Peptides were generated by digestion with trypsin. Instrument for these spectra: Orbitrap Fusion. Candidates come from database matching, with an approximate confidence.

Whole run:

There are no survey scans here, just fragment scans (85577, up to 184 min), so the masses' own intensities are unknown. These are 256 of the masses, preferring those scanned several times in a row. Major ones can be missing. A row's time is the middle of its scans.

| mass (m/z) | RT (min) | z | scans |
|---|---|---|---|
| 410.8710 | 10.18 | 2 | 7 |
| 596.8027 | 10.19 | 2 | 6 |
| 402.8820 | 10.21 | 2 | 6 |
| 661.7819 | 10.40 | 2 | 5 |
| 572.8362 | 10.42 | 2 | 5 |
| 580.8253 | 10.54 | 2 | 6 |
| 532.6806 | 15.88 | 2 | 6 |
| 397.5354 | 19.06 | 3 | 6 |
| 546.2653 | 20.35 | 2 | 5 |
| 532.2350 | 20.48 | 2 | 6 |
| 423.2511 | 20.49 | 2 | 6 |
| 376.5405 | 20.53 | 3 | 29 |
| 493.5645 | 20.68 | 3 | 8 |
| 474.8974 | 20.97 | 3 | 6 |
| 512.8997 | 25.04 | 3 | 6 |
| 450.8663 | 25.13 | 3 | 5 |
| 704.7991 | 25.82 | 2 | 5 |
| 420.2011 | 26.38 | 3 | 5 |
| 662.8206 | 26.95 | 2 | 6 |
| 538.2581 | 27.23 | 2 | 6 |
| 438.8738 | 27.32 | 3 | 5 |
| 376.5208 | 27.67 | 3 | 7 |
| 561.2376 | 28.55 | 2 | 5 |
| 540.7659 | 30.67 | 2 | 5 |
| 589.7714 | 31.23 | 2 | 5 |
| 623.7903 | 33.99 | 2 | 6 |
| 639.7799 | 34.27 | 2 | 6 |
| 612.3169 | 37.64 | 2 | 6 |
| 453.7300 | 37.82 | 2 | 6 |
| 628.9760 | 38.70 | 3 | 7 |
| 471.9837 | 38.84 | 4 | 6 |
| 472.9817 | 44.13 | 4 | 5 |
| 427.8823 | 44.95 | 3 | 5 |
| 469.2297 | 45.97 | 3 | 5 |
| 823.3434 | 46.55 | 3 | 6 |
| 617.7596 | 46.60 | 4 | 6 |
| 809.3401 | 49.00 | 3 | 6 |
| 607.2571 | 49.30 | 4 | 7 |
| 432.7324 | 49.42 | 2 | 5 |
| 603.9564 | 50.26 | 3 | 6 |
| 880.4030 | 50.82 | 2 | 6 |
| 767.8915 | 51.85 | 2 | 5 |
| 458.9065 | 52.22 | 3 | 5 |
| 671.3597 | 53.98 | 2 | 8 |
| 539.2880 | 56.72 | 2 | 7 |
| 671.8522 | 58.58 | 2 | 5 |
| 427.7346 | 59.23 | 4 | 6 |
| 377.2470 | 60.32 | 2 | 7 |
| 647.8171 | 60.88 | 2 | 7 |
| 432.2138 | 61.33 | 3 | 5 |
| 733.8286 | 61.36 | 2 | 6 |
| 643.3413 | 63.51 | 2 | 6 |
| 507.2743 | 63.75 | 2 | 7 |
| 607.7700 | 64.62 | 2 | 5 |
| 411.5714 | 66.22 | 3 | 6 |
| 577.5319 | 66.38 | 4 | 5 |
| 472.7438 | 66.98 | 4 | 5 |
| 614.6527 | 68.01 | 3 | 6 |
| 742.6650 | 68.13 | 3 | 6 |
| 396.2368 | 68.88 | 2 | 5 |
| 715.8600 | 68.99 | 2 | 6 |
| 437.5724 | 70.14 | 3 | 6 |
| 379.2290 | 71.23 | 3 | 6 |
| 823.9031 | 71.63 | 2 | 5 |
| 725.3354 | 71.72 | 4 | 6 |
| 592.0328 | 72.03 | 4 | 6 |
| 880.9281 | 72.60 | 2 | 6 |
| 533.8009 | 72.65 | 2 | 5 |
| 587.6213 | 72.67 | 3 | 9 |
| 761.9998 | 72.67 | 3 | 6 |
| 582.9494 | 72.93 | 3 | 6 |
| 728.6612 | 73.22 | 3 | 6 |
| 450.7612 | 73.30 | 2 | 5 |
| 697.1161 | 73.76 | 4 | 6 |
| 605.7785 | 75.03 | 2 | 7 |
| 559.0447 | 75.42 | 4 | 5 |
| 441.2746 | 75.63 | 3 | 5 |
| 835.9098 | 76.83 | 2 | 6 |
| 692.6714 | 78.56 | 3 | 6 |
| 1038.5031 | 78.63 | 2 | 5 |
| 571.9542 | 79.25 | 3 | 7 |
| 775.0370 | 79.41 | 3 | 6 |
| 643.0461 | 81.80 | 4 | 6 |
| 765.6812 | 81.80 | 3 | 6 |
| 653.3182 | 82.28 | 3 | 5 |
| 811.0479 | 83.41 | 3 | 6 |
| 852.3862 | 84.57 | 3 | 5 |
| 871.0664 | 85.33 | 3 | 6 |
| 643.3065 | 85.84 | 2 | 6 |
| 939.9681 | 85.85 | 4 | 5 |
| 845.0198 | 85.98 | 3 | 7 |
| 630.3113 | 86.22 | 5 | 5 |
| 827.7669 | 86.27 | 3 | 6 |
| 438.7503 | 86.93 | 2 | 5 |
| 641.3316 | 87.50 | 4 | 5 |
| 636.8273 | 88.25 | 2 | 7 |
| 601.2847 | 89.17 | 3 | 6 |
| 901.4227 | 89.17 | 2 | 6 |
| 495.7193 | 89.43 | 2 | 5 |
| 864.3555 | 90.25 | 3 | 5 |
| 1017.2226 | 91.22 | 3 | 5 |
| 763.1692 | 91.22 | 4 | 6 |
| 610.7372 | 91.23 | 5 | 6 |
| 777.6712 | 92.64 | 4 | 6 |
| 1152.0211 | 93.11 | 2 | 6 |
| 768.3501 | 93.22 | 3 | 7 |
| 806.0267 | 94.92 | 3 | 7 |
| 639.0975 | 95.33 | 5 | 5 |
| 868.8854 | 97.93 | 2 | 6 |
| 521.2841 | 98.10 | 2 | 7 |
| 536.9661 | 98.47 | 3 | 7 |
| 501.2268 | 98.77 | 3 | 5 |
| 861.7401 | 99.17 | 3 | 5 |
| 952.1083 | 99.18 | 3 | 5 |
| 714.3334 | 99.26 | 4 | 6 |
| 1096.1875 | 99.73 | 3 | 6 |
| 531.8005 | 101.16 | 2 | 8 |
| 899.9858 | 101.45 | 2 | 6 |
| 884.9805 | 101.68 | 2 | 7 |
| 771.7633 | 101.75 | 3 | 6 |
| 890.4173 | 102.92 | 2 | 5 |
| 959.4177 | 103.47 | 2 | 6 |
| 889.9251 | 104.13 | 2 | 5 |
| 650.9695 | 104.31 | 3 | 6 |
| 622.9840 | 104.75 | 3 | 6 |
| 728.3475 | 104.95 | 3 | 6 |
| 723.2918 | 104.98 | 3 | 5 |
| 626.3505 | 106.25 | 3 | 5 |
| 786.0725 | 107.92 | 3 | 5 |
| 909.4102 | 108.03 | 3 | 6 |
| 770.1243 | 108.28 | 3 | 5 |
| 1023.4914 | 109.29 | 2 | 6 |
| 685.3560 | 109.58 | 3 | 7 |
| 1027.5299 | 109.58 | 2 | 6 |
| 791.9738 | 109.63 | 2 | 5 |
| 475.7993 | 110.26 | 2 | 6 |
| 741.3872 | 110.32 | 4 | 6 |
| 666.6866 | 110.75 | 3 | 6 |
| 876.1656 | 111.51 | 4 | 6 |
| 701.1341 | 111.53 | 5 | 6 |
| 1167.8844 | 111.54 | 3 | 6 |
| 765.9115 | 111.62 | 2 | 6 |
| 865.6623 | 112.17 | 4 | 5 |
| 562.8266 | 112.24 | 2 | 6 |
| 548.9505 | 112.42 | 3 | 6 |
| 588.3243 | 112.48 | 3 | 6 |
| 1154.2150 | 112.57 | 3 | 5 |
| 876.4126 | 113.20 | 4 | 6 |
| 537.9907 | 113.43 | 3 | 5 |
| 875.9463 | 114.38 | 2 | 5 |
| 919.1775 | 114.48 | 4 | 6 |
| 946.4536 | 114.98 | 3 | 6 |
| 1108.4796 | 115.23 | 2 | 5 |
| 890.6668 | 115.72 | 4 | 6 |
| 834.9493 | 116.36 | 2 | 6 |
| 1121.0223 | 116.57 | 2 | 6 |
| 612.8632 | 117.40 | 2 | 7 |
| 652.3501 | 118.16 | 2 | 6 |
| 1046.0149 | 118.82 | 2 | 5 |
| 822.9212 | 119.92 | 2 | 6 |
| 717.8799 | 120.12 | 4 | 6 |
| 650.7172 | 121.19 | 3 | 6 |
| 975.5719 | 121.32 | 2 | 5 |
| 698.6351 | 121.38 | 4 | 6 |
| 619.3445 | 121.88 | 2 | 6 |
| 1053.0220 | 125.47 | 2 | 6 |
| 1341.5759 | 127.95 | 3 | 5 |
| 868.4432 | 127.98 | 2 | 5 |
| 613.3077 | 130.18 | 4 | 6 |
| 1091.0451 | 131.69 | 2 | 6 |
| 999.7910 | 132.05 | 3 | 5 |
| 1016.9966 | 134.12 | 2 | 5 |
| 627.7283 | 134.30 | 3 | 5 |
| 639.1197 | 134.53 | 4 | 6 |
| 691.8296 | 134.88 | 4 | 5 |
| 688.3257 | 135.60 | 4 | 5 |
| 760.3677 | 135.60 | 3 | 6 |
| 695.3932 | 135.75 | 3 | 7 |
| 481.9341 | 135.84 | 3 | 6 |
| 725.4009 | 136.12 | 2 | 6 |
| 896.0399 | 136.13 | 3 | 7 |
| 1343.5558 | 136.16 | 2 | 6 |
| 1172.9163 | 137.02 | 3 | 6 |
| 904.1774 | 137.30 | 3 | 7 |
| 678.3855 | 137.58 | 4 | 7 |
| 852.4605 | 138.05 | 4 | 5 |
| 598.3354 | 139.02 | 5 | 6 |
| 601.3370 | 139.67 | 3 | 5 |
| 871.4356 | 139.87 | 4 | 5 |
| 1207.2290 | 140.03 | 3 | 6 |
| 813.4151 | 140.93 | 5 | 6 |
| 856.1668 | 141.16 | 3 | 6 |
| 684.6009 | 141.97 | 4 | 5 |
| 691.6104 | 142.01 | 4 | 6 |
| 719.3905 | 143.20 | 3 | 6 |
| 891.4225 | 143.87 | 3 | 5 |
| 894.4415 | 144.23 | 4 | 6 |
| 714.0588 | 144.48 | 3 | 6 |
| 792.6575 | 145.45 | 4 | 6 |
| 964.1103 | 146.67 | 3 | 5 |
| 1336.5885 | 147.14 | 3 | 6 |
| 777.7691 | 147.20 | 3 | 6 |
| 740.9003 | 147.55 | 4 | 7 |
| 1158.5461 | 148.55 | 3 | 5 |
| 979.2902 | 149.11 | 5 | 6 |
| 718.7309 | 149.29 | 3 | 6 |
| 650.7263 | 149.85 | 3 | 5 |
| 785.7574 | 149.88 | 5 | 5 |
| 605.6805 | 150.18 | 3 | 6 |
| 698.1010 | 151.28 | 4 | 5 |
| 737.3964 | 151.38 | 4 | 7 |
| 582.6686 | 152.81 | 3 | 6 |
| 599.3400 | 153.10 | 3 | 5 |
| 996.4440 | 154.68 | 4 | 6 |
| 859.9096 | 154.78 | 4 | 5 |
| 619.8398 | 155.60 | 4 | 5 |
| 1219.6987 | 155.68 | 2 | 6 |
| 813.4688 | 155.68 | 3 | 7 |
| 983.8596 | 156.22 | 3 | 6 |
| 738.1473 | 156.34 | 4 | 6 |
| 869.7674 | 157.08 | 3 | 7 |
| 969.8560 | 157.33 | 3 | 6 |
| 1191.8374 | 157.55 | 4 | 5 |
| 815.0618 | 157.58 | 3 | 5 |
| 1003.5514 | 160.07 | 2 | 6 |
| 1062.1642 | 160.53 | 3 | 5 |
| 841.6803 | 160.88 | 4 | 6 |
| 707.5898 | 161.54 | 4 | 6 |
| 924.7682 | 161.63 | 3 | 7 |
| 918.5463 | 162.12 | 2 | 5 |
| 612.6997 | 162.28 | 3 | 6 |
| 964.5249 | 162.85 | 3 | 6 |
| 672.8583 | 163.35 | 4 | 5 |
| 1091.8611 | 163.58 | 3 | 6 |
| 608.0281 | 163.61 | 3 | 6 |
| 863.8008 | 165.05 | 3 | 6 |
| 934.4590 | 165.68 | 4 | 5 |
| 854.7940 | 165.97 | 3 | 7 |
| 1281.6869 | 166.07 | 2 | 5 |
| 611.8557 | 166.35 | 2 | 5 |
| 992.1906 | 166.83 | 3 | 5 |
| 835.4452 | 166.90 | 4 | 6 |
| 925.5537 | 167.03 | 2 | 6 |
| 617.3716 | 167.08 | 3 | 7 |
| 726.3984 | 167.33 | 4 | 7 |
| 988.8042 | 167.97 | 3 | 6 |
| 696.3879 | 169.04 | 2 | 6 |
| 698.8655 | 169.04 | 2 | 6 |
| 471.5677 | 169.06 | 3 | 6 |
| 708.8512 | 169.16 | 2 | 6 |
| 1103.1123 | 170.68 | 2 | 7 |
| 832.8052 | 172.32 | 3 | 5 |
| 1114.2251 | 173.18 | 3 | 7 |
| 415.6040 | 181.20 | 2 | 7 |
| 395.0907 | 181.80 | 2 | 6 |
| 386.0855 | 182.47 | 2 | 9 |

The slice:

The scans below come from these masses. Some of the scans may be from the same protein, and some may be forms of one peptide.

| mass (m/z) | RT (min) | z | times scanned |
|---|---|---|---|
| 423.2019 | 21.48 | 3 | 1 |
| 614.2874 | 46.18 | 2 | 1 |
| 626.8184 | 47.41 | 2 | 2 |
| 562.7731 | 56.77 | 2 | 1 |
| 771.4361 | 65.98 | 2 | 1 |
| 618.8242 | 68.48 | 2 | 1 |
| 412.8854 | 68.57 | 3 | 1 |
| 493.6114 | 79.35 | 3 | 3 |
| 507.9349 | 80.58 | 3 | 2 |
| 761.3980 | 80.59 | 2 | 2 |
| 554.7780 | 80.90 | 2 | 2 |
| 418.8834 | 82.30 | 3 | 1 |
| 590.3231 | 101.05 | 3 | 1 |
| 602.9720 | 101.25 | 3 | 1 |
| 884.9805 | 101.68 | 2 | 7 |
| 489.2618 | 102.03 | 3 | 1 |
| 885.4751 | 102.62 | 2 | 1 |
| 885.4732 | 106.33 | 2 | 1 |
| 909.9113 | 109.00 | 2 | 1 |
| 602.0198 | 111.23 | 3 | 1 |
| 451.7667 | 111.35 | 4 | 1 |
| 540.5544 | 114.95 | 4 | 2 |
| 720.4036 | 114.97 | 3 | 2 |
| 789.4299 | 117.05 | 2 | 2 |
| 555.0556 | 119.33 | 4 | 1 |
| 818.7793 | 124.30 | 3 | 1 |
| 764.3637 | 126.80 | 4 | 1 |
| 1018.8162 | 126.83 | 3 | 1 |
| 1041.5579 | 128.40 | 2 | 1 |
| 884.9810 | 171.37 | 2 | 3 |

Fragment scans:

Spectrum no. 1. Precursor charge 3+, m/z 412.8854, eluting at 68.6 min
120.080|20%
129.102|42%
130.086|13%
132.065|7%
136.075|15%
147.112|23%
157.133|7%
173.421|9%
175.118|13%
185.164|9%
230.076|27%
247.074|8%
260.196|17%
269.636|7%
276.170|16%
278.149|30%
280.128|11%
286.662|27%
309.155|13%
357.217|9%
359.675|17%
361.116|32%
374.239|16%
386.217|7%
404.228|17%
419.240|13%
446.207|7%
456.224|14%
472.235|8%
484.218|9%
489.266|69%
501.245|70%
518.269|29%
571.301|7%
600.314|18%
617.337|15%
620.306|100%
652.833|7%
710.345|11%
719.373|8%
Assignments: 120.080 (Imm-F), 129.102 (y1-18), 130.086 (y1-17), 147.112 (y1), 230.076 (int(DN)), 247.074 (int(MD)), 260.196 (y2), 276.170 (b2), 361.116 (int(MDN)), 374.239 (y3), 386.217 (b3-18), 404.228 (b3), 472.235 (y4-17), 489.266 (y4), 501.245 (b4-17), 518.269 (b4), 600.314 (b5-17), 617.337 (b5), 620.306 (y5), 719.373 (y6)
Match: KFQNVMDNLK [very strong, 99%]
From: a variant or close relative of Large ribosomal subunit protein uL4 (rplD, A0ABV1D9H1, Enterocloster hominis)

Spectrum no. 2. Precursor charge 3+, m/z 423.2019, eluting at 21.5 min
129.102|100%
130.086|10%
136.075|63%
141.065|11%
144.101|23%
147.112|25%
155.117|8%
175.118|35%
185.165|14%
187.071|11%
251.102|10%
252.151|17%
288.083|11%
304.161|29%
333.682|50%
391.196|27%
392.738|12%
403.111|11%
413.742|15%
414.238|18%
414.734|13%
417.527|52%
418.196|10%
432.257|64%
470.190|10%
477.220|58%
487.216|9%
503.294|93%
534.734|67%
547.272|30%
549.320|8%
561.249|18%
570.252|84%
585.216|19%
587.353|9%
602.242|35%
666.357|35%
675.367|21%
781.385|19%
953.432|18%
Assignments: 136.075 (Imm-Y), 175.118 (y1), 187.071 (int(AD)), 252.151 (y4(2+)), 288.083 (int(DGD)), 304.161 (y2), 333.682 (y5(2+)), 391.196 (y6(2+)), 403.111 (int(DGDD)), 417.527 (precursor-17(3+)), 432.257 (y3), 470.190 (b5-17), 477.220 (y8(2+)), 487.216 (b5), 503.294 (y4), 534.734 (y9(2+)), 561.249 (y10-18(2+)), 570.252 (y10(2+)), 585.216 (b6-17), 602.242 (b6), 666.357 (y5), 781.385 (y6), 953.432 (y8)
Match: KADGDDYAKER [very strong, 99%]
From: RNA polymerase sigma factor SigA (rpoD, A0A3E2VD57, Enterocloster citroniae)

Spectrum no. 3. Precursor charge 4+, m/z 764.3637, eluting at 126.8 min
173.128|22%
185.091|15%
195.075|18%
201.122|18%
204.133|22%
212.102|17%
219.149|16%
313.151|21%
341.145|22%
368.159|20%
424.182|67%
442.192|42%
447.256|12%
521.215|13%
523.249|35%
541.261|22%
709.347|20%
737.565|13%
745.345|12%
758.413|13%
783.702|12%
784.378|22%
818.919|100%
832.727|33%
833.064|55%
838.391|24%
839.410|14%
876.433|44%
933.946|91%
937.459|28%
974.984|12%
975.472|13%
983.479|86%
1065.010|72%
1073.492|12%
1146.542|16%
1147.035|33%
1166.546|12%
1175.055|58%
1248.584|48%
Assignments: 173.128 (int(TV-28)), 201.122 (int(TV)), 204.133 (y2), 341.145 (b4-18), 368.159 (int(FGY)), 442.192 (b5-18), 447.256 (y4), 541.261 (b6-18), 709.347 (y6), 745.345 (b8-18), 783.702 (y20(3+)), 818.919 (y14(2+)), 832.727 (y21(3+)), 833.064 (y21(3+) iso1), 838.391 (y7), 876.433 (y15(2+)), 933.946 (y16(2+)), 937.459 (y8), 983.479 (y17(2+)), 1065.010 (y18(2+)), 1146.542 (y19(2+)), 1147.035 (y19(2+) iso1), 1166.546 (y20-17(2+)), 1175.055 (y20(2+)), 1248.584 (y21(2+))
Match: ETGATVFGYYVDDPERFGIVEFDKDGK [very strong, 99%]
From: Glucose-1-phosphate thymidylyltransferase (rfbA, A0ABV1D0U0, Enterocloster hominis)

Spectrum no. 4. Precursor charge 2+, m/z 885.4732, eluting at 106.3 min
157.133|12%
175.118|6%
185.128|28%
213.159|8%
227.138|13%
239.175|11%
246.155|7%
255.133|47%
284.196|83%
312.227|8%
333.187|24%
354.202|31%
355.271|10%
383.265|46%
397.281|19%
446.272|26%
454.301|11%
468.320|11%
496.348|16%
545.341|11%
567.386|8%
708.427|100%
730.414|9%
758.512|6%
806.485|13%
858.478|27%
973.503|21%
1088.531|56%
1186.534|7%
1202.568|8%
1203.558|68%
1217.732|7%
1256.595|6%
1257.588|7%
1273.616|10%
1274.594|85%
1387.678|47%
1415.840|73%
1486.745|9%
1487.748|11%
Assignments: 157.133 (a2), 175.118 (y1), 185.128 (b2), 213.159 (int(LV)), 246.155 (y2), 284.196 (b3), 312.227 (int(LVV)), 333.187 (y3), 355.271 (a4), 383.265 (b4), 446.272 (y4), 496.348 (b5), 545.341 (y5), 567.386 (b6), 730.414 (y7), 858.478 (y8), 973.503 (y9), 1088.531 (y10), 1186.534 (y11-17), 1203.558 (y11), 1274.594 (y12), 1387.678 (y13), 1486.745 (y14), 1487.748 (y14 iso1)
Match: ALVVLADN(+0.98)DQNAVLSAR [very strong, 99%]
From: a variant or close relative of Large ribosomal subunit protein uL4 (rplD, A0ABV1D9H1, Enterocloster hominis)

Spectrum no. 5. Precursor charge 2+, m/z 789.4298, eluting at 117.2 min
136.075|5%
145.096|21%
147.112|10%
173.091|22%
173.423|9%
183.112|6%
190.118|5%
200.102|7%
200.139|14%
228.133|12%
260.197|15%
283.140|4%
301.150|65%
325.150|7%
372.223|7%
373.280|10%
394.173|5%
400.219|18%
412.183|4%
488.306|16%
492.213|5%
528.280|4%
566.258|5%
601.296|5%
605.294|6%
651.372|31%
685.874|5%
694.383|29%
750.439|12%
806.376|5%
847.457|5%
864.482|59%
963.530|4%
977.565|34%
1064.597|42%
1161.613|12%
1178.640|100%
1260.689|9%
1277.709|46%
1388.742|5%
Assignments: 136.075 (Imm-Y), 145.096 (a2), 147.112 (y1), 173.091 (b2), 200.102 (int(AQ)), 200.139 (int(QV-28)), 228.133 (int(QV)), 260.197 (y2), 283.140 (b3-18), 301.150 (b3), 372.223 (a4), 373.280 (y3), 400.219 (b4), 488.306 (y4), 601.296 (b6), 651.372 (y5), 694.383 (y12-18(2+)), 750.439 (y6), 847.457 (y7-17), 864.482 (y7), 977.565 (y8), 1064.597 (y9), 1161.613 (y10-17), 1178.640 (y10), 1260.689 (y11-17), 1277.709 (y11), 1388.742 (y12-17)
Match: TAQVNSINVYDILK [very strong, 99%]
From: a variant or close relative of Large ribosomal subunit protein uL4 (rplD, A0ABV1D9H1, Enterocloster hominis)

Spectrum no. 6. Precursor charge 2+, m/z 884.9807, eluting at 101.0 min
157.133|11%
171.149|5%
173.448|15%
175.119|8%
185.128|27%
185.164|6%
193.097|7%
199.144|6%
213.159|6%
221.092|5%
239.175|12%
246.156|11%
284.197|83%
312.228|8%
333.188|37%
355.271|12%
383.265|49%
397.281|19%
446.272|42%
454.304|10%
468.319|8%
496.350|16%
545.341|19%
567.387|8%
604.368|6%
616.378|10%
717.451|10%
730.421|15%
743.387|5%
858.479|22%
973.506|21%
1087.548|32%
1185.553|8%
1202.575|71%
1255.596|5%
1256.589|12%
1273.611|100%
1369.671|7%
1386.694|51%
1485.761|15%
Compared with scan 4, the neutral mass is about 0.99 Da lighter. Shared peaks include scan 4's y1, y2, y3, y4, y5, y7, y8 and y9. Shifted by that mass: that scan's y10 to 1087.548, y11 to 1202.575, y12 to 1273.611, y13 to 1386.694, y14 to 1485.761.
Assignments: 157.133 (a2), 171.149 (int(VV-28)), 175.119 (y1), 185.128 (b2), 185.164 (int(LV-28)), 199.144 (int(VV)), 213.159 (int(LV)), 246.156 (y2), 284.197 (b3), 312.228 (int(LVV)), 333.188 (y3), 355.271 (a4), 383.265 (b4), 446.272 (y4), 496.350 (b5), 545.341 (y5), 567.387 (b6), 616.378 (y6), 730.421 (y7), 743.387 (y14(2+)), 858.479 (y8), 973.506 (y9), 1087.548 (y10), 1185.553 (y11-17), 1202.575 (y11), 1255.596 (y12-18), 1256.589 (y12-17), 1273.611 (y12), 1369.671 (y13-17), 1386.694 (y13), 1485.761 (y14)
Match: ALVVLADNDQNAVLSAR [very strong, 99%]
From: a variant or close relative of Large ribosomal subunit protein uL4 (rplD, A0ABV1D9H1, Enterocloster hominis)

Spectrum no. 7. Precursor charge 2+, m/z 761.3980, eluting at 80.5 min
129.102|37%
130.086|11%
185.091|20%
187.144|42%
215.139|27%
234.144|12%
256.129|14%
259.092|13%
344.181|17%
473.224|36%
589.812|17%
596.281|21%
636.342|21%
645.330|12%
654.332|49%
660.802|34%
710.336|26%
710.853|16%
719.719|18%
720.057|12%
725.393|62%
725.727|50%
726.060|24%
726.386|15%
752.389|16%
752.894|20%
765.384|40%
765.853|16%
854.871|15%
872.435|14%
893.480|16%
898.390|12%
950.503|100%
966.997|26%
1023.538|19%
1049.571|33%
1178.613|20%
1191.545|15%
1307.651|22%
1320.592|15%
Assignments: 187.144 (a2), 215.139 (b2), 259.092 (int(EE)), 344.181 (b3), 473.224 (b4), 589.812 (y10(2+)), 636.342 (y5), 645.330 (y11-18(2+)), 654.332 (y11(2+)), 752.389 (precursor-18(2+)), 752.894 (precursor-18(2+) iso1), 765.384 (y6), 893.480 (y7), 950.503 (y8), 1049.571 (y9), 1178.613 (y10), 1307.651 (y11)
Match: TLEEVGKEFNVTR [very strong, 99%]
From: RNA polymerase sigma factor SigA (rpoD, A0A3E2VD57, Enterocloster citroniae)

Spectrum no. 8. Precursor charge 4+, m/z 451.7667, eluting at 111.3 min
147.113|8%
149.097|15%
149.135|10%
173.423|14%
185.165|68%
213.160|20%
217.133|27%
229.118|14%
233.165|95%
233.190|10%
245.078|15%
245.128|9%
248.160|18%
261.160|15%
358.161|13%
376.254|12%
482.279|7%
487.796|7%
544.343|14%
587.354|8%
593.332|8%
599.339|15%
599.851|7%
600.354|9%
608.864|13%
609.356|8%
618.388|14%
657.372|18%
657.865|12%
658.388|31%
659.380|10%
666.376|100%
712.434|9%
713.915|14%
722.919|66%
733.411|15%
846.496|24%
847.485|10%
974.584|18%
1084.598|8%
Assignments: 147.113 (y1), 185.165 (int(IV-28)), 213.160 (int(IV)), 229.118 (int(LD)), 233.165 (a2), 245.078 (int(DE)), 248.160 (y2), 261.160 (b2), 358.161 (int(LDE)), 376.254 (y3), 482.279 (y12(3+)), 487.796 (y8(2+)), 544.343 (y9(2+)), 599.851 (y10-18(2+)), 600.354 (y10-17(2+)), 608.864 (y10(2+)), 618.388 (y5), 657.372 (y11-18(2+)), 657.865 (y11-17(2+)), 666.376 (y11(2+)), 713.915 (y12-18(2+)), 722.919 (y12(2+)), 733.411 (y6), 846.496 (y7), 974.584 (y8)
Match: FIVLDELKLDEIKTK [very strong, 99%]
From: a variant or close relative of Large ribosomal subunit protein uL4 (rplD, A0ABV1D9H1, Enterocloster hominis)

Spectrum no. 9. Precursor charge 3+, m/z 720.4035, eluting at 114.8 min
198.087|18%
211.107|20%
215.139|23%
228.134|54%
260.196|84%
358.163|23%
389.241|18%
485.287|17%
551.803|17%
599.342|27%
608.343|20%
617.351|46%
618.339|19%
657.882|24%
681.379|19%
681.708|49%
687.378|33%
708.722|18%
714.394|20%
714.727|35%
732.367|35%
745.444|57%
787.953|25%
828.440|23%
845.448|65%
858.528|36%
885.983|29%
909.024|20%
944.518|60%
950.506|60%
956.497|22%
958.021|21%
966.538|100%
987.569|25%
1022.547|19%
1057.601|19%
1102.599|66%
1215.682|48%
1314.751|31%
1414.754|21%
Assignments: 211.107 (b2-17), 228.134 (b2), 260.196 (y2), 389.241 (y3), 485.287 (y8-18(2+)), 551.803 (y9(2+)), 599.342 (y5-18), 608.343 (y10(2+)), 617.351 (y5), 657.882 (y11(2+)), 687.378 (y17(3+)), 714.394 (precursor-18(3+)), 714.727 (precursor-17(3+)), 732.367 (b6), 745.444 (y6), 787.953 (y13(2+)), 845.448 (b7), 858.528 (y7), 885.983 (b15(2+)), 909.024 (y15(2+)), 944.518 (b8), 950.506 (b16(2+)), 958.021 (y16-17(2+)), 966.538 (y16(2+)), 987.569 (y8), 1057.601 (b9), 1102.599 (y9), 1215.682 (y10), 1314.751 (y11), 1414.754 (b12)
Match: VQDNKFIVLDELKLDEIK [very strong, 99%]
From: a variant or close relative of Large ribosomal subunit protein uL4 (rplD, A0ABV1D9H1, Enterocloster hominis)

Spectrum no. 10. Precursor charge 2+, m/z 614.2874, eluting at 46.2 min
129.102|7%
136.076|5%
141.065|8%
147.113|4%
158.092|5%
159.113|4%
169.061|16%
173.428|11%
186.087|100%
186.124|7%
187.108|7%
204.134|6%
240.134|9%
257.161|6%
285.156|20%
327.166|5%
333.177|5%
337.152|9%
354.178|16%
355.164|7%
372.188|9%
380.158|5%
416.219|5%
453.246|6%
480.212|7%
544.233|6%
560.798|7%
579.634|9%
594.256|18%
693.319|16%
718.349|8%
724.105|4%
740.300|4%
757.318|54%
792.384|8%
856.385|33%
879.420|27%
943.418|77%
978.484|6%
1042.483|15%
Assignments: 129.102 (y1-18), 136.076 (Imm-Y), 147.113 (y1), 158.092 (a2), 169.061 (b2-17), 186.087 (b2), 186.124 (y2-18), 187.108 (y2-17), 204.134 (y2), 257.161 (a3), 285.156 (b3), 333.177 (y3), 354.178 (b4-18), 355.164 (b4-17), 372.188 (b4), 453.246 (b5-18), 480.212 (y4), 594.256 (y5), 693.319 (y6-64), 757.318 (y6), 792.384 (y7-64), 856.385 (y7), 879.420 (y8-64), 943.418 (y8), 978.484 (y9-64), 1042.483 (y9)
Match: ANVSVYNM(+15.99)EGK [very strong, 99%]
From: Large ribosomal subunit protein uL4 (rplD, A0ABV1D9H1, Enterocloster hominis)

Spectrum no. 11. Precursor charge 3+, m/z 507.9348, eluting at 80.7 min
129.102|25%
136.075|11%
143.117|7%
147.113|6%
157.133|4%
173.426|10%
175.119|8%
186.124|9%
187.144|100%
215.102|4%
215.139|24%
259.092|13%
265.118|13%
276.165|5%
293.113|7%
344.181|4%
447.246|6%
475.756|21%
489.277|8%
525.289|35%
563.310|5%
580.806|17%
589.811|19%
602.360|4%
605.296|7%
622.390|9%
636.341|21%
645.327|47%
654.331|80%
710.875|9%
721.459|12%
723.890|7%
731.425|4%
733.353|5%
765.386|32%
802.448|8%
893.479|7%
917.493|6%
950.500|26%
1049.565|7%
Same neutral mass as scan 7, at another charge and at about the same time. The peaks in common include that scan's b3, y5, y6, y7, y8, y9, y10(2+) and y11(2+).
Assignments: 175.119 (y1), 186.124 (int(GK)), 187.144 (a2), 215.139 (b2), 259.092 (int(EE)), 276.165 (y2), 344.181 (b3), 447.246 (y7(2+)), 475.756 (y8(2+)), 489.277 (y4), 525.289 (y9(2+)), 580.806 (y10-18(2+)), 589.811 (y10(2+)), 636.341 (y5), 645.327 (y11-18(2+)), 654.331 (y11(2+)), 710.875 (y12(2+)), 765.386 (y6), 893.479 (y7), 950.500 (y8), 1049.565 (y9)
Match: TLEEVGKEFNVTR [very strong, 99%]
From: RNA polymerase sigma factor SigA (rpoD, A0A3E2VD57, Enterocloster citroniae)

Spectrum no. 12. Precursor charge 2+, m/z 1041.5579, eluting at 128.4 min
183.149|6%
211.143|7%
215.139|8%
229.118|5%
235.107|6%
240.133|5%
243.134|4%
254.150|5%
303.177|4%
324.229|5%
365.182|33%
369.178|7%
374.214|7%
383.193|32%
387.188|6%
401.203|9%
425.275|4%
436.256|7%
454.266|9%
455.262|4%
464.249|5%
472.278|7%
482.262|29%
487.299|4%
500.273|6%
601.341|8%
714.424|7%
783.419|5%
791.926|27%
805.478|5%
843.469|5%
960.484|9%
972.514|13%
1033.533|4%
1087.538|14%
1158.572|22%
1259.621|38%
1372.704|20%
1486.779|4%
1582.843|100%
Assignments: 183.149 (int(PL-28)), 211.143 (int(PL)), 215.139 (a2), 243.134 (b2), 303.177 (y2), 324.229 (int(PLL)), 374.214 (y3), 383.193 (b4-18), 401.203 (b4), 425.275 (int(PLLT)), 472.278 (a5), 482.262 (b5-18), 487.299 (y4), 500.273 (b5), 601.341 (y5), 714.424 (y6), 783.419 (y14-17(2+)), 791.926 (y14(2+)), 805.478 (b8-18), 843.469 (y7), 972.514 (y8), 1087.538 (y9), 1158.572 (y10), 1259.621 (y11), 1372.704 (y12), 1582.843 (y14)
Match: EIGTVPLLTADEELNLAQR [very strong, 99%]
From: RNA polymerase sigma factor SigA (rpoD, A0A3E2VD57, Enterocloster citroniae)

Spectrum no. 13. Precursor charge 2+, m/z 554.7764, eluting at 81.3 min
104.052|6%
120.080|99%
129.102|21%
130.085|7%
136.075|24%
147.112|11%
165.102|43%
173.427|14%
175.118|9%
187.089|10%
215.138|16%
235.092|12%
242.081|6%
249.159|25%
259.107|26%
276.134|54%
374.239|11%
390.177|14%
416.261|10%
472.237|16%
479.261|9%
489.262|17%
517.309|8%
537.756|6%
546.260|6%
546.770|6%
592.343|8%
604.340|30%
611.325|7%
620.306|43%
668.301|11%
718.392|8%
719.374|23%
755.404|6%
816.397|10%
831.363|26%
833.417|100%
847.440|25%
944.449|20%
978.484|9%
Compared with scan 1, the neutral mass is about 128.10 Da lighter. Shared peaks include scan 1's y1, y3, y4, y5 and y6. Shifted by that mass: scan 1's b3 to 276.134 (b2 here), b4 to 390.177 (b3 here).
Assignments: 104.052 (Imm-M), 120.080 (Imm-F), 129.102 (y1-18), 130.085 (y1-17), 147.112 (y1), 259.107 (b2-17), 276.134 (b2), 374.239 (y3), 390.177 (b3), 472.237 (y4-17), 489.262 (y4), 546.260 (precursor-17(2+)), 620.306 (y5), 719.374 (y6), 816.397 (y7-17), 833.417 (y7), 944.449 (y8-17)
Match: FQNVMDNLK [very strong, 99%]
From: a variant or close relative of Large ribosomal subunit protein uL4 (rplD, A0ABV1D9H1, Enterocloster hominis)

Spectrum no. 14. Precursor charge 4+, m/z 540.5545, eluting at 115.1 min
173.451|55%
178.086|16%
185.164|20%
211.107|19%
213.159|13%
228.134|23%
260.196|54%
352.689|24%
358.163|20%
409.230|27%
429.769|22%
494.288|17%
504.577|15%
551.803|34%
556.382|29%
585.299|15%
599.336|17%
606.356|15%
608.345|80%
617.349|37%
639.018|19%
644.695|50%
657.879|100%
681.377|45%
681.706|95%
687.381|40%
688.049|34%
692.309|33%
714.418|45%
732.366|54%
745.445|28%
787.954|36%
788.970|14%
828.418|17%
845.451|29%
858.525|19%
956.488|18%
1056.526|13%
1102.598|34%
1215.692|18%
Same neutral mass as scan 9, at another charge and at about the same time. Recurring here: scan 9's y7, y9, y9(2+), y10, y10(2+), y11(2+), y13(2+) and y17(3+).
Assignments: 185.164 (int(IV-28)), 211.107 (b2-17), 213.159 (int(IV)), 228.134 (b2), 260.196 (y2), 358.163 (int(LDE)), 429.769 (y7(2+)), 494.288 (y8(2+)), 551.803 (y9(2+)), 585.299 (b5), 599.336 (y5-18), 606.356 (y15(3+)), 608.345 (y10(2+)), 617.349 (y5), 644.695 (y16(3+)), 657.879 (y11(2+)), 687.381 (y17(3+)), 714.418 (y12(2+)), 732.366 (b6), 745.445 (y6), 787.954 (y13(2+)), 828.418 (b7-17), 845.451 (b7), 858.525 (y7), 1102.598 (y9), 1215.692 (y10)
Match: VQDNKFIVLDELKLDEIK [very strong, 99%]
From: a variant or close relative of Large ribosomal subunit protein uL4 (rplD, A0ABV1D9H1, Enterocloster hominis)

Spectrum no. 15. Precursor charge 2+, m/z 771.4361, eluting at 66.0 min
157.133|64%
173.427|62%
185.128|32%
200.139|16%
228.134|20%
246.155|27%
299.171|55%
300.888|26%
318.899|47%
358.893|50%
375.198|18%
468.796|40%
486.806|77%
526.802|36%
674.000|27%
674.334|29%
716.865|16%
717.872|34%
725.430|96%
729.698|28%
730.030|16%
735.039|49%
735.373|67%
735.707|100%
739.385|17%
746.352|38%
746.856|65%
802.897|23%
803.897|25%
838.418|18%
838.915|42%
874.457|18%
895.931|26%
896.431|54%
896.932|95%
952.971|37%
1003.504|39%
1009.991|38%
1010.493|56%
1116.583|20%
Assignments: none made
Match: unknown

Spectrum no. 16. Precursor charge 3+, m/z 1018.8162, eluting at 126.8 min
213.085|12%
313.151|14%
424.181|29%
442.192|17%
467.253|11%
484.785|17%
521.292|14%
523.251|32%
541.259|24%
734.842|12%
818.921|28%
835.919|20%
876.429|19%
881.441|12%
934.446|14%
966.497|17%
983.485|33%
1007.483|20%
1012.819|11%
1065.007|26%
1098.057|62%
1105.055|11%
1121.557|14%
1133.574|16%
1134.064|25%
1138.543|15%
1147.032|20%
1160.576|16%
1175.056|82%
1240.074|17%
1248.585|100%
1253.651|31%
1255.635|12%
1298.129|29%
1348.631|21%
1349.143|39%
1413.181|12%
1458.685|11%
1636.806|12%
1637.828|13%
The same neutral mass as scan 3, in a different charge state and at about the same time. Shared peaks include scan 3's y14(2+), y15(2+), y17(2+), y18(2+), y20(2+) and y21(2+).
Assignments: 213.085 (b2-18), 442.192 (b5-18), 541.259 (b6-18), 818.921 (y14(2+)), 876.429 (y15(2+)), 983.485 (y17(2+)), 1012.819 (precursor-18(3+)), 1065.007 (y18(2+)), 1175.056 (y20(2+)), 1240.074 (y21-17(2+)), 1248.585 (y21(2+)), 1298.129 (y22(2+)), 1348.631 (y23(2+)), 1349.143 (y23(2+) iso1), 1636.806 (y14)
Match: ETGATVFGYYVDDPERFGIVEFDKDGK [strong, 90%]
From: Glucose-1-phosphate thymidylyltransferase (rfbA, A0ABV1D0U0, Enterocloster hominis)

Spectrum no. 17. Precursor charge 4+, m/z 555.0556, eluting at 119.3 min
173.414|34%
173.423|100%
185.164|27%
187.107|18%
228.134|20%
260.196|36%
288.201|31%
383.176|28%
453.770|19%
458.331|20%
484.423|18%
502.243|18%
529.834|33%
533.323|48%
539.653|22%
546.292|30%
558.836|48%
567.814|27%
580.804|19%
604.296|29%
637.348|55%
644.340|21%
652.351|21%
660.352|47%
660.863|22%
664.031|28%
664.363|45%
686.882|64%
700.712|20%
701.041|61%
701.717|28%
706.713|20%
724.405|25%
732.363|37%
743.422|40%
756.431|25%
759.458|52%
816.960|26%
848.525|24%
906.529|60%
Assignments: 228.134 (b2), 260.196 (y2), 580.804 (y9(2+)), 637.348 (y10(2+)), 664.031 (y16(3+)), 664.363 (y16(3+) iso1), 686.882 (y11(2+)), 706.713 (y17(3+)), 732.363 (b6), 743.422 (y12(2+)), 816.960 (y13(2+))
Match: VQDNKFIVLDELK(+58.01)LDEIK [very weak, 35%]
From: a variant or close relative of Large ribosomal subunit protein uL4 (rplD, A0ABV1D9H1, Enterocloster hominis), if the peptide is right

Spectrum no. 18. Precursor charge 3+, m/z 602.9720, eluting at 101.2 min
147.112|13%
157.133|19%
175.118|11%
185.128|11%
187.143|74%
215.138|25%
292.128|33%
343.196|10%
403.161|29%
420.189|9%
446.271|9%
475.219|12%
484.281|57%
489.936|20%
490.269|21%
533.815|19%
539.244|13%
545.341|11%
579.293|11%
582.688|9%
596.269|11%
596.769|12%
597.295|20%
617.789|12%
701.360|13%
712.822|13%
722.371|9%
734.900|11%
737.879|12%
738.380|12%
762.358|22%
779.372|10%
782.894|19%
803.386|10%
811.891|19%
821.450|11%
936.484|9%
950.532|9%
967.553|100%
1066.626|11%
Assignments: 157.133 (a2), 175.118 (y1), 185.128 (b2), 446.271 (y4), 545.341 (y5), 579.293 (y16(3+)), 597.295 (precursor-17(3+)), 712.822 (y13(2+)), 762.358 (y14(2+)), 803.386 (y15-17(2+)), 811.891 (y15(2+))
Match: ALVVLADNDQNAVLSAR with a calcium ion in place of two protons (+37.947 Da); the site is not settled [weak, 40%]
From: a variant or close relative of Large ribosomal subunit protein uL4 (rplD, A0ABV1D9H1, Enterocloster hominis), if the peptide is right

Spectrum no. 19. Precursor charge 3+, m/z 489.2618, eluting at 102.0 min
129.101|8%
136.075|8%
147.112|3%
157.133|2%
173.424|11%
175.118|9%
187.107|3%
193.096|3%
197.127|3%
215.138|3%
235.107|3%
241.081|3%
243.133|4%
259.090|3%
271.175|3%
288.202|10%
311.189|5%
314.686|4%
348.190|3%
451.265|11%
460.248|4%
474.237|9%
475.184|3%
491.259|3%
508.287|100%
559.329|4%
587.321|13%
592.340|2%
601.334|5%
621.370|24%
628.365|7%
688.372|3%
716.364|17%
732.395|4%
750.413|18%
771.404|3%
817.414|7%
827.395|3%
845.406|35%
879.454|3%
Assignments: 136.075 (Imm-Y), 175.118 (y1), 215.138 (int(LE-28)), 241.081 (int(EE-18)), 243.133 (int(LE)), 259.090 (int(EE)), 271.175 (y2-17), 288.202 (y2), 311.189 (y5(2+)), 451.265 (y3), 474.237 (b4), 475.184 (int(AC[+58.0055]LE)), 491.259 (y4-17), 508.287 (y4), 559.329 (a5), 587.321 (b5), 621.370 (y5), 688.372 (a6), 716.364 (b6), 750.413 (y6), 817.414 (a7), 827.395 (b7-18), 845.406 (b7), 879.454 (y7)
Match: KIAC[+58.0055]LEEIGYLR [strong, 90%]
From: Glucose-1-phosphate thymidylyltransferase (rfbA, A0ABV1D0U0, Enterocloster hominis)

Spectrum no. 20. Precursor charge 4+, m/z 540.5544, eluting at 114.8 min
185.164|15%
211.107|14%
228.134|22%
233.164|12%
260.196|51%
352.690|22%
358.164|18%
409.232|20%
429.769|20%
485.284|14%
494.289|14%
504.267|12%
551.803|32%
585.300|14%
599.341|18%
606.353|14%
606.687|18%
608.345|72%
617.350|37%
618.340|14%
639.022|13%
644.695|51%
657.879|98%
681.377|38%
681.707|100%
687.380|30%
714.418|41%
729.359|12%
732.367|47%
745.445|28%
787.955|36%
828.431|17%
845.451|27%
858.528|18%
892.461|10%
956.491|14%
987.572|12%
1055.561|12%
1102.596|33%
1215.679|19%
Same neutral mass as scan 9, in a different charge state and at about the same time. Shared peaks include scan 9's y8, y9, y9(2+), y10, y10(2+), y11(2+), y13(2+) and y17(3+).
Assignments: 211.107 (b2-17), 228.134 (b2), 260.196 (y2), 429.769 (y7(2+)), 485.284 (y8-18(2+)), 494.289 (y8(2+)), 504.267 (y4), 551.803 (y9(2+)), 585.300 (b5), 599.341 (y5-18), 606.353 (y15(3+)), 606.687 (y15(3+) iso1), 608.345 (y10(2+)), 617.350 (y5), 644.695 (y16(3+)), 657.879 (y11(2+)), 687.380 (y17(3+)), 714.418 (y12(2+)), 732.367 (b6), 745.445 (y6), 787.955 (y13(2+)), 828.431 (b7-17), 845.451 (b7), 858.528 (y7), 987.572 (y8), 1102.596 (y9), 1215.679 (y10)
Match: VQDNKFIVLDELKLDEIK [very strong, 99%]
From: a variant or close relative of Large ribosomal subunit protein uL4 (rplD, A0ABV1D9H1, Enterocloster hominis)

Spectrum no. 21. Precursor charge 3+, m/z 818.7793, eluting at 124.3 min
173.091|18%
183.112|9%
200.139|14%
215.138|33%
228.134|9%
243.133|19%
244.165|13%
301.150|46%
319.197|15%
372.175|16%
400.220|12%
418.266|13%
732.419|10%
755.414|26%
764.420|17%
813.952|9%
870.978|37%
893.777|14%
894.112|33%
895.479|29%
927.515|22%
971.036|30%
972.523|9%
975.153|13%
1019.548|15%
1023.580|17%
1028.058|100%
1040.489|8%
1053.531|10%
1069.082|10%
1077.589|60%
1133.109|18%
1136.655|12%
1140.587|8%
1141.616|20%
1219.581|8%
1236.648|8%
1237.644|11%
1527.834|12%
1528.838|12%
Compared with scan 5, this peptide measures about 876.47 Da heavier. Recurring here: scan 5's b2, b3 and b4. Moved by the same mass: that scan's y1 to 1023.580 (y9 here), y2 to 1136.655 (y10 here), y5 to 1527.834 (y13 here).
Assignments: 173.091 (b2), 200.139 (int(QV-28)), 228.134 (int(QV)), 301.150 (b3), 319.197 (y3), 400.220 (b4), 418.266 (y4), 732.419 (y7), 755.414 (y13-18(2+)), 764.420 (y13(2+)), 813.952 (y14(2+)), 870.978 (y15(2+)), 895.479 (y8), 927.515 (y16(2+)), 971.036 (y17(2+)), 1019.548 (y18-17(2+)), 1023.580 (y9), 1028.058 (y18(2+)), 1069.082 (y19-17(2+)), 1077.589 (y19(2+)), 1133.109 (y20-17(2+)), 1136.655 (y10), 1141.616 (y20(2+)), 1527.834 (y13), 1528.838 (y13 iso1)
Match: TAQVNSINVYDILKYNTVVATK [very strong, 99%]
From: a variant or close relative of Large ribosomal subunit protein uL4 (rplD, A0ABV1D9H1, Enterocloster hominis)

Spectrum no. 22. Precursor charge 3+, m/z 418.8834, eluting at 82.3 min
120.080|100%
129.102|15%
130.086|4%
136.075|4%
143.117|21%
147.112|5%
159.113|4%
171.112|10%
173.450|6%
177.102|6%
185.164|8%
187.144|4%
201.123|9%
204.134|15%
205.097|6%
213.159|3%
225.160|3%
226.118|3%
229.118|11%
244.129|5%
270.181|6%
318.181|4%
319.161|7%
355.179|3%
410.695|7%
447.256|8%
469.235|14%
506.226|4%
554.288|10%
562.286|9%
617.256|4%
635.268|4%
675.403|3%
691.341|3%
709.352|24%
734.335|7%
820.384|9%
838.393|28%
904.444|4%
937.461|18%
Compared with scan 3, this peptide measures about 1799.80 Da lighter. The peaks in common include that scan's y2, y4, y6, y7 and y8.
Assignments: 120.080 (Imm-F), 129.102 (y1-18), 130.086 (y1-17), 143.117 (int(GI-28)), 147.112 (y1), 171.112 (int(GI)), 177.102 (a2), 185.164 (int(IV-28)), 201.123 (int(VE-28)), 204.134 (y2), 205.097 (b2), 213.159 (int(IV)), 229.118 (int(VE)), 244.129 (int(DK)), 270.181 (int(GIV)), 318.181 (b3), 319.161 (y3), 355.179 (y6(2+)), 410.695 (y7-18(2+)), 447.256 (y4), 469.235 (y8(2+)), 506.226 (int(FDKD)), 554.288 (y10(2+)), 562.286 (y5), 691.341 (y6-18), 709.352 (y6), 820.384 (y7-18), 838.393 (y7), 937.461 (y8)
Match: FGIVEFDKDGK [very strong, 99%]
From: Glucose-1-phosphate thymidylyltransferase (rfbA, A0ABV1D0U0, Enterocloster hominis)

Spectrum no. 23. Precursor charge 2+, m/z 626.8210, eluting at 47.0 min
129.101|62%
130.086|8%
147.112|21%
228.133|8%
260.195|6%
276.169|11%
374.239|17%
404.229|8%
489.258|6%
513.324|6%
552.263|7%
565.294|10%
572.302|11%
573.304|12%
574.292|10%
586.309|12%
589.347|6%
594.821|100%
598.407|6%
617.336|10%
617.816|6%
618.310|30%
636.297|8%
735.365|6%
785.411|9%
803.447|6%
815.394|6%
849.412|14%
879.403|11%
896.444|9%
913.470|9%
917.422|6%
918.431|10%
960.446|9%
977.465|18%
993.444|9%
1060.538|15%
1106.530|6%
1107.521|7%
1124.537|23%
Against scan 1, this peptide measures about 15.99 Da heavier. The peaks in common include that scan's b2, b3, b5, y1, y2, y3 and y4. Shifted by that mass: scan 1's y5 to 636.297, y6 to 735.365.
Assignments: 129.101 (y1-18), 130.086 (y1-17), 147.112 (y1), 228.133 (int(NL)), 260.195 (y2), 276.169 (b2), 374.239 (y3), 404.229 (b3), 489.258 (y4), 572.302 (y5-64), 589.347 (a5), 594.821 (precursor-64(2+)), 617.336 (b5), 617.816 (precursor-18(2+)), 618.310 (precursor-17(2+)), 636.297 (y5), 735.365 (y6), 785.411 (y7-64), 849.412 (y7), 879.403 (b7), 913.470 (y8-64), 960.446 (y8-17), 977.465 (y8), 993.444 (b8), 1060.538 (y9-64), 1106.530 (b9), 1107.521 (y9-17), 1124.537 (y9)
Match: KFQNVM(+15.99)DNLK [very strong, 99%]
From: a variant or close relative of Large ribosomal subunit protein uL4 (rplD, A0ABV1D9H1, Enterocloster hominis)

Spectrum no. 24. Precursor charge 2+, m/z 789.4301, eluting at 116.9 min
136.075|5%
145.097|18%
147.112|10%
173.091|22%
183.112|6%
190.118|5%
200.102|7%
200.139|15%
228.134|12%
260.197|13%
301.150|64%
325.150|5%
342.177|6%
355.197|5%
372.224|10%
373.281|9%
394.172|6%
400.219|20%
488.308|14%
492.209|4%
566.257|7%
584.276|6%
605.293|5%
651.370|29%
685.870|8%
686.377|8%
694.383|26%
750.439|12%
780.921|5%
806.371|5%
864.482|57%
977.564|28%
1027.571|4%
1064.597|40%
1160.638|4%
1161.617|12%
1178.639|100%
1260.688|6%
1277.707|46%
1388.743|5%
The same precursor as scan 5 and at about the same time. Recurring here: that scan's y4, y5, y6, y7, y8, y9, y10 and y11.
Assignments: 136.075 (Imm-Y), 145.097 (a2), 147.112 (y1), 173.091 (b2), 200.102 (int(AQ)), 200.139 (int(QV-28)), 228.134 (int(QV)), 260.197 (y2), 301.150 (b3), 342.177 (int(QVN)), 372.224 (a4), 373.281 (y3), 400.219 (b4), 488.308 (y4), 492.209 (int(NVYD)), 651.370 (y5), 694.383 (y12-18(2+)), 750.439 (y6), 780.921 (precursor-17(2+)), 864.482 (y7), 977.564 (y8), 1064.597 (y9), 1160.638 (y10-18), 1161.617 (y10-17), 1178.639 (y10), 1260.688 (y11-17), 1277.707 (y11), 1388.743 (y12-17)
Match: TAQVNSINVYDILK [very strong, 99%]
From: a variant or close relative of Large ribosomal subunit protein uL4 (rplD, A0ABV1D9H1, Enterocloster hominis)

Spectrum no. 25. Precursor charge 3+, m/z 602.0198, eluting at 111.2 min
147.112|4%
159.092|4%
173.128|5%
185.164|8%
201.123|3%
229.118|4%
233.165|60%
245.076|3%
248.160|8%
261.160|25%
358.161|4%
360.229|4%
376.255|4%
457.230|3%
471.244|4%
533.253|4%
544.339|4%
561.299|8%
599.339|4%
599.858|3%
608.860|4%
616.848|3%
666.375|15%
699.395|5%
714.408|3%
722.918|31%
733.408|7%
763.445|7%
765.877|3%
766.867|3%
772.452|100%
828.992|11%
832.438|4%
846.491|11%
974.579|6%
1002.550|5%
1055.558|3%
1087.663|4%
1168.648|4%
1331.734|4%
The same neutral mass as scan 8, in a different charge state and at about the same time. Recurring here: scan 8's y3, y6, y7, y8, y9(2+), y10(2+), y11(2+) and y12(2+).
Assignments: 147.112 (y1), 201.123 (int(LD-28)), 229.118 (int(LD)), 233.165 (a2), 245.076 (int(DE)), 248.160 (y2), 261.160 (b2), 358.161 (int(LDE)), 360.229 (b3), 376.255 (y3), 457.230 (int(VLDE)), 471.244 (int(LDEL)), 544.339 (y9(2+)), 599.858 (y10-18(2+)), 608.860 (y10(2+)), 666.375 (y11(2+)), 714.408 (y12-17(2+)), 722.918 (y12(2+)), 733.408 (y6), 763.445 (y13-18(2+)), 772.452 (y13(2+)), 828.992 (y14(2+)), 846.491 (y7), 974.579 (y8), 1087.663 (y9), 1331.734 (y11)
Match: FIVLDELKLDEIKTK [very strong, 99%]
From: a variant or close relative of Large ribosomal subunit protein uL4 (rplD, A0ABV1D9H1, Enterocloster hominis)

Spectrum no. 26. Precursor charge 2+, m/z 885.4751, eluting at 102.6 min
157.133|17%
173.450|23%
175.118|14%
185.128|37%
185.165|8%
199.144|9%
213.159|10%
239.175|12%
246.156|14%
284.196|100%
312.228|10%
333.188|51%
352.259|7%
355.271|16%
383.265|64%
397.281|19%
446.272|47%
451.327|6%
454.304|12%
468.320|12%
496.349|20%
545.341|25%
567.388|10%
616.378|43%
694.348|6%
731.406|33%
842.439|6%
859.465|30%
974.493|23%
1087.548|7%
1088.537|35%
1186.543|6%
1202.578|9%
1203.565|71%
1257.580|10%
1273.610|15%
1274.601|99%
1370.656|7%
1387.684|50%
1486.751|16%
The same precursor as scan 4, but 4 min earlier. A modification may sit on another residue here, which would move the fragments between the two sites. Recurring here: scan 4's y3, y4, y5, y10, y11, y12, y13 and y14.
Assignments: 157.133 (a2), 175.118 (y1), 185.128 (b2), 185.165 (int(LV-28)), 199.144 (int(VV)), 213.159 (int(LV)), 246.156 (y2), 284.196 (b3), 312.228 (int(LVV)), 333.188 (y3), 355.271 (a4), 383.265 (b4), 446.272 (y4), 496.349 (b5), 545.341 (y5), 567.388 (b6), 616.378 (y6), 694.348 (y13(2+)), 731.406 (y7), 842.439 (y8-17), 859.465 (y8), 974.493 (y9), 1088.537 (y10), 1186.543 (y11-17), 1203.565 (y11), 1257.580 (y12-17), 1274.601 (y12), 1370.656 (y13-17), 1387.684 (y13), 1486.751 (y14)
Match: ALVVLADNDQN(+0.98)AVLSAR [very strong, 99%]
From: a variant or close relative of Large ribosomal subunit protein uL4 (rplD, A0ABV1D9H1, Enterocloster hominis)

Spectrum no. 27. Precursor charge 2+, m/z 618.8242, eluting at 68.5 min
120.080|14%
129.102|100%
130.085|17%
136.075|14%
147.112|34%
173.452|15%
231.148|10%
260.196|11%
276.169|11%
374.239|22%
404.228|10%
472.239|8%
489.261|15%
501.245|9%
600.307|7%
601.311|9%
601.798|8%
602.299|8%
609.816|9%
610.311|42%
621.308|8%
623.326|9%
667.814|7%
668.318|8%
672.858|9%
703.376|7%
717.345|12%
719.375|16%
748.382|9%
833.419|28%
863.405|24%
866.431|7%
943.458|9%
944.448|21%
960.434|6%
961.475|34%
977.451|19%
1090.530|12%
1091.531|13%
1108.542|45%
The same neutral mass as scan 1, in a different charge state and at about the same time. The peaks in common include that scan's b2, b3, y1, y2, y3, y4 and y6.
Assignments: 120.080 (Imm-F), 129.102 (y1-18), 130.085 (y1-17), 147.112 (y1), 260.196 (y2), 276.169 (b2), 374.239 (y3), 404.228 (b3), 472.239 (y4-17), 489.261 (y4), 501.245 (b4-17), 600.307 (b5-17), 602.299 (y5-18), 609.816 (precursor-18(2+)), 610.311 (precursor-17(2+)), 719.375 (y6), 748.382 (b6), 833.419 (y7), 863.405 (b7), 943.458 (y8-18), 944.448 (y8-17), 960.434 (b8-17), 961.475 (y8), 977.451 (b8), 1090.530 (b9), 1091.531 (b9 iso1), 1108.542 (y9)
Match: KFQNVMDNLK [very strong, 99%]
From: a variant or close relative of Large ribosomal subunit protein uL4 (rplD, A0ABV1D9H1, Enterocloster hominis)

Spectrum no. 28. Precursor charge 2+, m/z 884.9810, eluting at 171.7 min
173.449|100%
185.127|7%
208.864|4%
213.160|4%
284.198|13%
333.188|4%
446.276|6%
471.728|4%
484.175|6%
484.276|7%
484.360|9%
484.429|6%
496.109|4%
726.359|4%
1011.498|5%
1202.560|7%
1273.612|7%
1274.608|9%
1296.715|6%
Same precursor as scan 6, but 71 min later. Recurring here: that scan's b2, b3, y3, y4, y11 and y12.
Assignments: 185.127 (b2), 284.198 (b3), 333.188 (y3), 446.276 (y4), 1202.560 (y11), 1273.612 (y12), 1274.608 (y12 iso1)
Match: ALVVLADNDQNAVLSAR [strong, 90%]
From: a variant or close relative of Large ribosomal subunit protein uL4 (rplD, A0ABV1D9H1, Enterocloster hominis)

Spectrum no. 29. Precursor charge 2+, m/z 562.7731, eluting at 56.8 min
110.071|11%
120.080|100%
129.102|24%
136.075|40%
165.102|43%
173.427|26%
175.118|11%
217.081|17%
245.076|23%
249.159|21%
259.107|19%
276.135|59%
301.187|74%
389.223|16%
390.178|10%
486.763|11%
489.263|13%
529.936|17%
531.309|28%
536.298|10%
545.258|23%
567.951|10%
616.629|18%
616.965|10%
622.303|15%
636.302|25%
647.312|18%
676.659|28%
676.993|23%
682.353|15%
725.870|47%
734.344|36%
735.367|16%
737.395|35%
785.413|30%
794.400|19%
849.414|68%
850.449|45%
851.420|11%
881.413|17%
Compared with scan 13, the neutral mass is about 15.99 Da heavier. Shared peaks include that scan's b2, b3 and y4. Moved by the same mass: scan 13's y5 to 636.302, y6 to 735.367, y7 to 849.414.
Assignments: 120.080 (Imm-F), 129.102 (y1-18), 259.107 (b2-17), 276.135 (b2), 390.178 (b3), 489.263 (y4), 636.302 (y5), 735.367 (y6), 785.413 (y7-64), 849.414 (y7)
Match: FQNVM(+15.99)DNLK [very strong, 99%]
From: a variant or close relative of Large ribosomal subunit protein uL4 (rplD, A0ABV1D9H1, Enterocloster hominis)

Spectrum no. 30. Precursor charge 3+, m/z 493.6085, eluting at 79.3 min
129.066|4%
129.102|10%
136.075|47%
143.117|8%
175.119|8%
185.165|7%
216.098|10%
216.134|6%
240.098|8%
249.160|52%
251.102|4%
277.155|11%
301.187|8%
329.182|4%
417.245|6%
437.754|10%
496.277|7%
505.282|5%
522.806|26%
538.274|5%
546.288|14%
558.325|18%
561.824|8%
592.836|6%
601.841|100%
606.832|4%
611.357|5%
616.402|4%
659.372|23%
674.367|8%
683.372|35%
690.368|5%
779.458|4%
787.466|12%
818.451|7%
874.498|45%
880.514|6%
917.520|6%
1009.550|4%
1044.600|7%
Assignments: 129.066 (int(AG)), 136.075 (Imm-Y), 175.119 (y1), 216.098 (int(SAG)), 216.134 (int(SK)), 249.160 (a2), 251.102 (int(YS)), 277.155 (b2), 329.182 (int(SAGI)), 417.245 (y3), 437.754 (y7(2+)), 522.806 (y9(2+)), 546.288 (y4), 558.325 (y10(2+)), 592.836 (y11-18(2+)), 601.841 (y11(2+)), 659.372 (y5), 674.367 (y12-18(2+)), 683.372 (y12(2+)), 787.466 (y6), 874.498 (y7), 1044.600 (y9)
Match: LYSAGISKIEIER [strong, 90%]
From: Small ribosomal subunit protein uS3 (rpsC, C0CVI0, [Clostridium] asparagiforme)

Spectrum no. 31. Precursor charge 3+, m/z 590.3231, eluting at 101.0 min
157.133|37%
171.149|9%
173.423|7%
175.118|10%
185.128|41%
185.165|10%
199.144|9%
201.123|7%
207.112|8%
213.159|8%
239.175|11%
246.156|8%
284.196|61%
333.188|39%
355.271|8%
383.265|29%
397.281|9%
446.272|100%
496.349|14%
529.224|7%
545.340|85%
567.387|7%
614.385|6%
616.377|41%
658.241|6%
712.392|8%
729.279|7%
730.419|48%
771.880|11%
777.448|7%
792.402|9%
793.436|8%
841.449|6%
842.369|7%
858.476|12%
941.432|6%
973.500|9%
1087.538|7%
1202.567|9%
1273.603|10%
Same neutral mass as scan 28, in a different charge state, but 71 min earlier. Shared peaks include scan 28's b2, b3, y3, y4, y11 and y12.
Assignments: 157.133 (a2), 171.149 (int(VV-28)), 175.118 (y1), 185.128 (b2), 185.165 (int(LV-28)), 199.144 (int(VV)), 201.123 (int(LS)), 213.159 (int(LV)), 246.156 (y2), 284.196 (b3), 333.188 (y3), 355.271 (a4), 383.265 (b4), 446.272 (y4), 496.349 (b5), 545.340 (y5), 567.387 (b6), 616.377 (y6), 730.419 (y7), 841.449 (y8-17), 858.476 (y8), 973.500 (y9), 1087.538 (y10), 1202.567 (y11), 1273.603 (y12)
Match: ALVVLADNDQNAVLSAR [very strong, 99%]
From: a variant or close relative of Large ribosomal subunit protein uL4 (rplD, A0ABV1D9H1, Enterocloster hominis)

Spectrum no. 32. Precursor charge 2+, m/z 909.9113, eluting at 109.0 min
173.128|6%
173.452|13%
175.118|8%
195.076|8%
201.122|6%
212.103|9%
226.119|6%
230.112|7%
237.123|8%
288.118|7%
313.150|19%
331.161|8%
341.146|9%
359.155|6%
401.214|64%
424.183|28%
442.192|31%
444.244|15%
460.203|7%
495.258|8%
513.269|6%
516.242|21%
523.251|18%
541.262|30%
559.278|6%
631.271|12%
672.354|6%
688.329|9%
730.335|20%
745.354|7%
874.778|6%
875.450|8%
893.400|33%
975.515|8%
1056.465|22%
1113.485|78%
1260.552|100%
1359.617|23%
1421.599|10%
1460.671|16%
Assignments: 173.128 (int(TV-28)), 175.118 (y1), 201.122 (int(TV)), 212.103 (int(TGA-18)), 230.112 (int(TGA)), 288.118 (b3), 331.161 (a4), 341.146 (b4-18), 359.155 (b4), 401.214 (y3), 442.192 (b5-18), 460.203 (b5), 516.242 (y4), 541.262 (b6-18), 559.278 (b6), 631.271 (y5), 688.329 (b7-18), 730.335 (y6), 745.354 (b8-18), 893.400 (y7), 1056.465 (y8), 1113.485 (y9), 1260.552 (y10), 1359.617 (y11), 1460.671 (y12)
Match: ETGATVFGYYVDDPER [very strong, 99%]
From: Glucose-1-phosphate thymidylyltransferase (rfbA, A0ABV1D0U0, Enterocloster hominis)

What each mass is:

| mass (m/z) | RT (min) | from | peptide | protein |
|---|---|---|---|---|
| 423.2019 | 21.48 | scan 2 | KADGDDYAKER | rpoD |
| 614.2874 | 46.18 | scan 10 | ANVSVYNM(+15.99)EGK | rplD |
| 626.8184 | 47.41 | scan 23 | KFQNVM(+15.99)DNLK | a variant or close relative of rplD |
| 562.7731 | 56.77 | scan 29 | FQNVM(+15.99)DNLK | a variant or close relative of rplD |
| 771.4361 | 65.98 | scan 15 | unknown | - |
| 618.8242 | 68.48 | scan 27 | KFQNVMDNLK | a variant or close relative of rplD |
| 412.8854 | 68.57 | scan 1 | KFQNVMDNLK | a variant or close relative of rplD |
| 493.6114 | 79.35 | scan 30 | LYSAGISKIEIER | rpsC |
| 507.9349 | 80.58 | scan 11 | TLEEVGKEFNVTR | rpoD |
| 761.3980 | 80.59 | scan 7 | TLEEVGKEFNVTR | rpoD |
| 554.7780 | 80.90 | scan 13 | FQNVMDNLK | a variant or close relative of rplD |
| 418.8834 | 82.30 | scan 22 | FGIVEFDKDGK | rfbA |
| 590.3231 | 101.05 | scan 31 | ALVVLADNDQNAVLSAR | a variant or close relative of rplD |
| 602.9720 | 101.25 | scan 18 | ALVVLADNDQNAVLSAR and a calcium ion in place of two protons (+37.947 Da), position not fixed by the fragments (only a guess) | a variant or close relative of rplD, if the peptide is right |
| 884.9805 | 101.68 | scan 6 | ALVVLADNDQNAVLSAR | a variant or close relative of rplD |
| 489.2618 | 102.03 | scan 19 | KIAC[+58.0055]LEEIGYLR | rfbA |
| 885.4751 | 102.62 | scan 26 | ALVVLADNDQN(+0.98)AVLSAR | a variant or close relative of rplD |
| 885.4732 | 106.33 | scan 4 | ALVVLADN(+0.98)DQNAVLSAR | a variant or close relative of rplD |
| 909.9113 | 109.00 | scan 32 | ETGATVFGYYVDDPER | rfbA |
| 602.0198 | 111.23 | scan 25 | FIVLDELKLDEIKTK | a variant or close relative of rplD |
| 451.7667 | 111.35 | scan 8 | FIVLDELKLDEIKTK | a variant or close relative of rplD |
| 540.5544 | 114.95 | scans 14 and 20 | VQDNKFIVLDELKLDEIK | a variant or close relative of rplD |
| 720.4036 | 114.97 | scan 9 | VQDNKFIVLDELKLDEIK | a variant or close relative of rplD |
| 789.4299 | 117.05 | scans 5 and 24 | TAQVNSINVYDILK | a variant or close relative of rplD |
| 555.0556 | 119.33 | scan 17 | VQDNKFIVLDELK(+58.01)LDEIK (only a guess) | a variant or close relative of rplD, if the peptide is right |
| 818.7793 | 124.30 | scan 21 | TAQVNSINVYDILKYNTVVATK | a variant or close relative of rplD |
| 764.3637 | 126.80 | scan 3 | ETGATVFGYYVDDPERFGIVEFDKDGK | rfbA |
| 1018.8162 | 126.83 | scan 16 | ETGATVFGYYVDDPERFGIVEFDKDGK | rfbA |
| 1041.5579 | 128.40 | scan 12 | EIGTVPLLTADEELNLAQR | rpoD |
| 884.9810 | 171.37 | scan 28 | ALVVLADNDQNAVLSAR | a variant or close relative of rplD |

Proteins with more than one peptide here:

- Scans 1, 4, 5, 6, 8, 9, 10, 13, 14, 20, 21, 23, 24, 25, 26, 27, 28, 29 and 31: 8 peptides of Large ribosomal subunit protein uL4 (rplD, A0ABV1D9H1, Enterocloster hominis) or of its close relatives. Scans 17 and 18 may belong here too.
- Scans 2, 7, 11 and 12: 3 peptides of RNA polymerase sigma factor SigA (rpoD, A0A3E2VD57, Enterocloster citroniae). These scans cover residues 119-148 and 342-354 of its 381 residues.
- Scans 3, 16, 19, 22 and 32: 4 peptides of Glucose-1-phosphate thymidylyltransferase (rfbA, A0ABV1D0U0, Enterocloster hominis). These scans cover residues 127-153 and 247-258 of its 299 residues.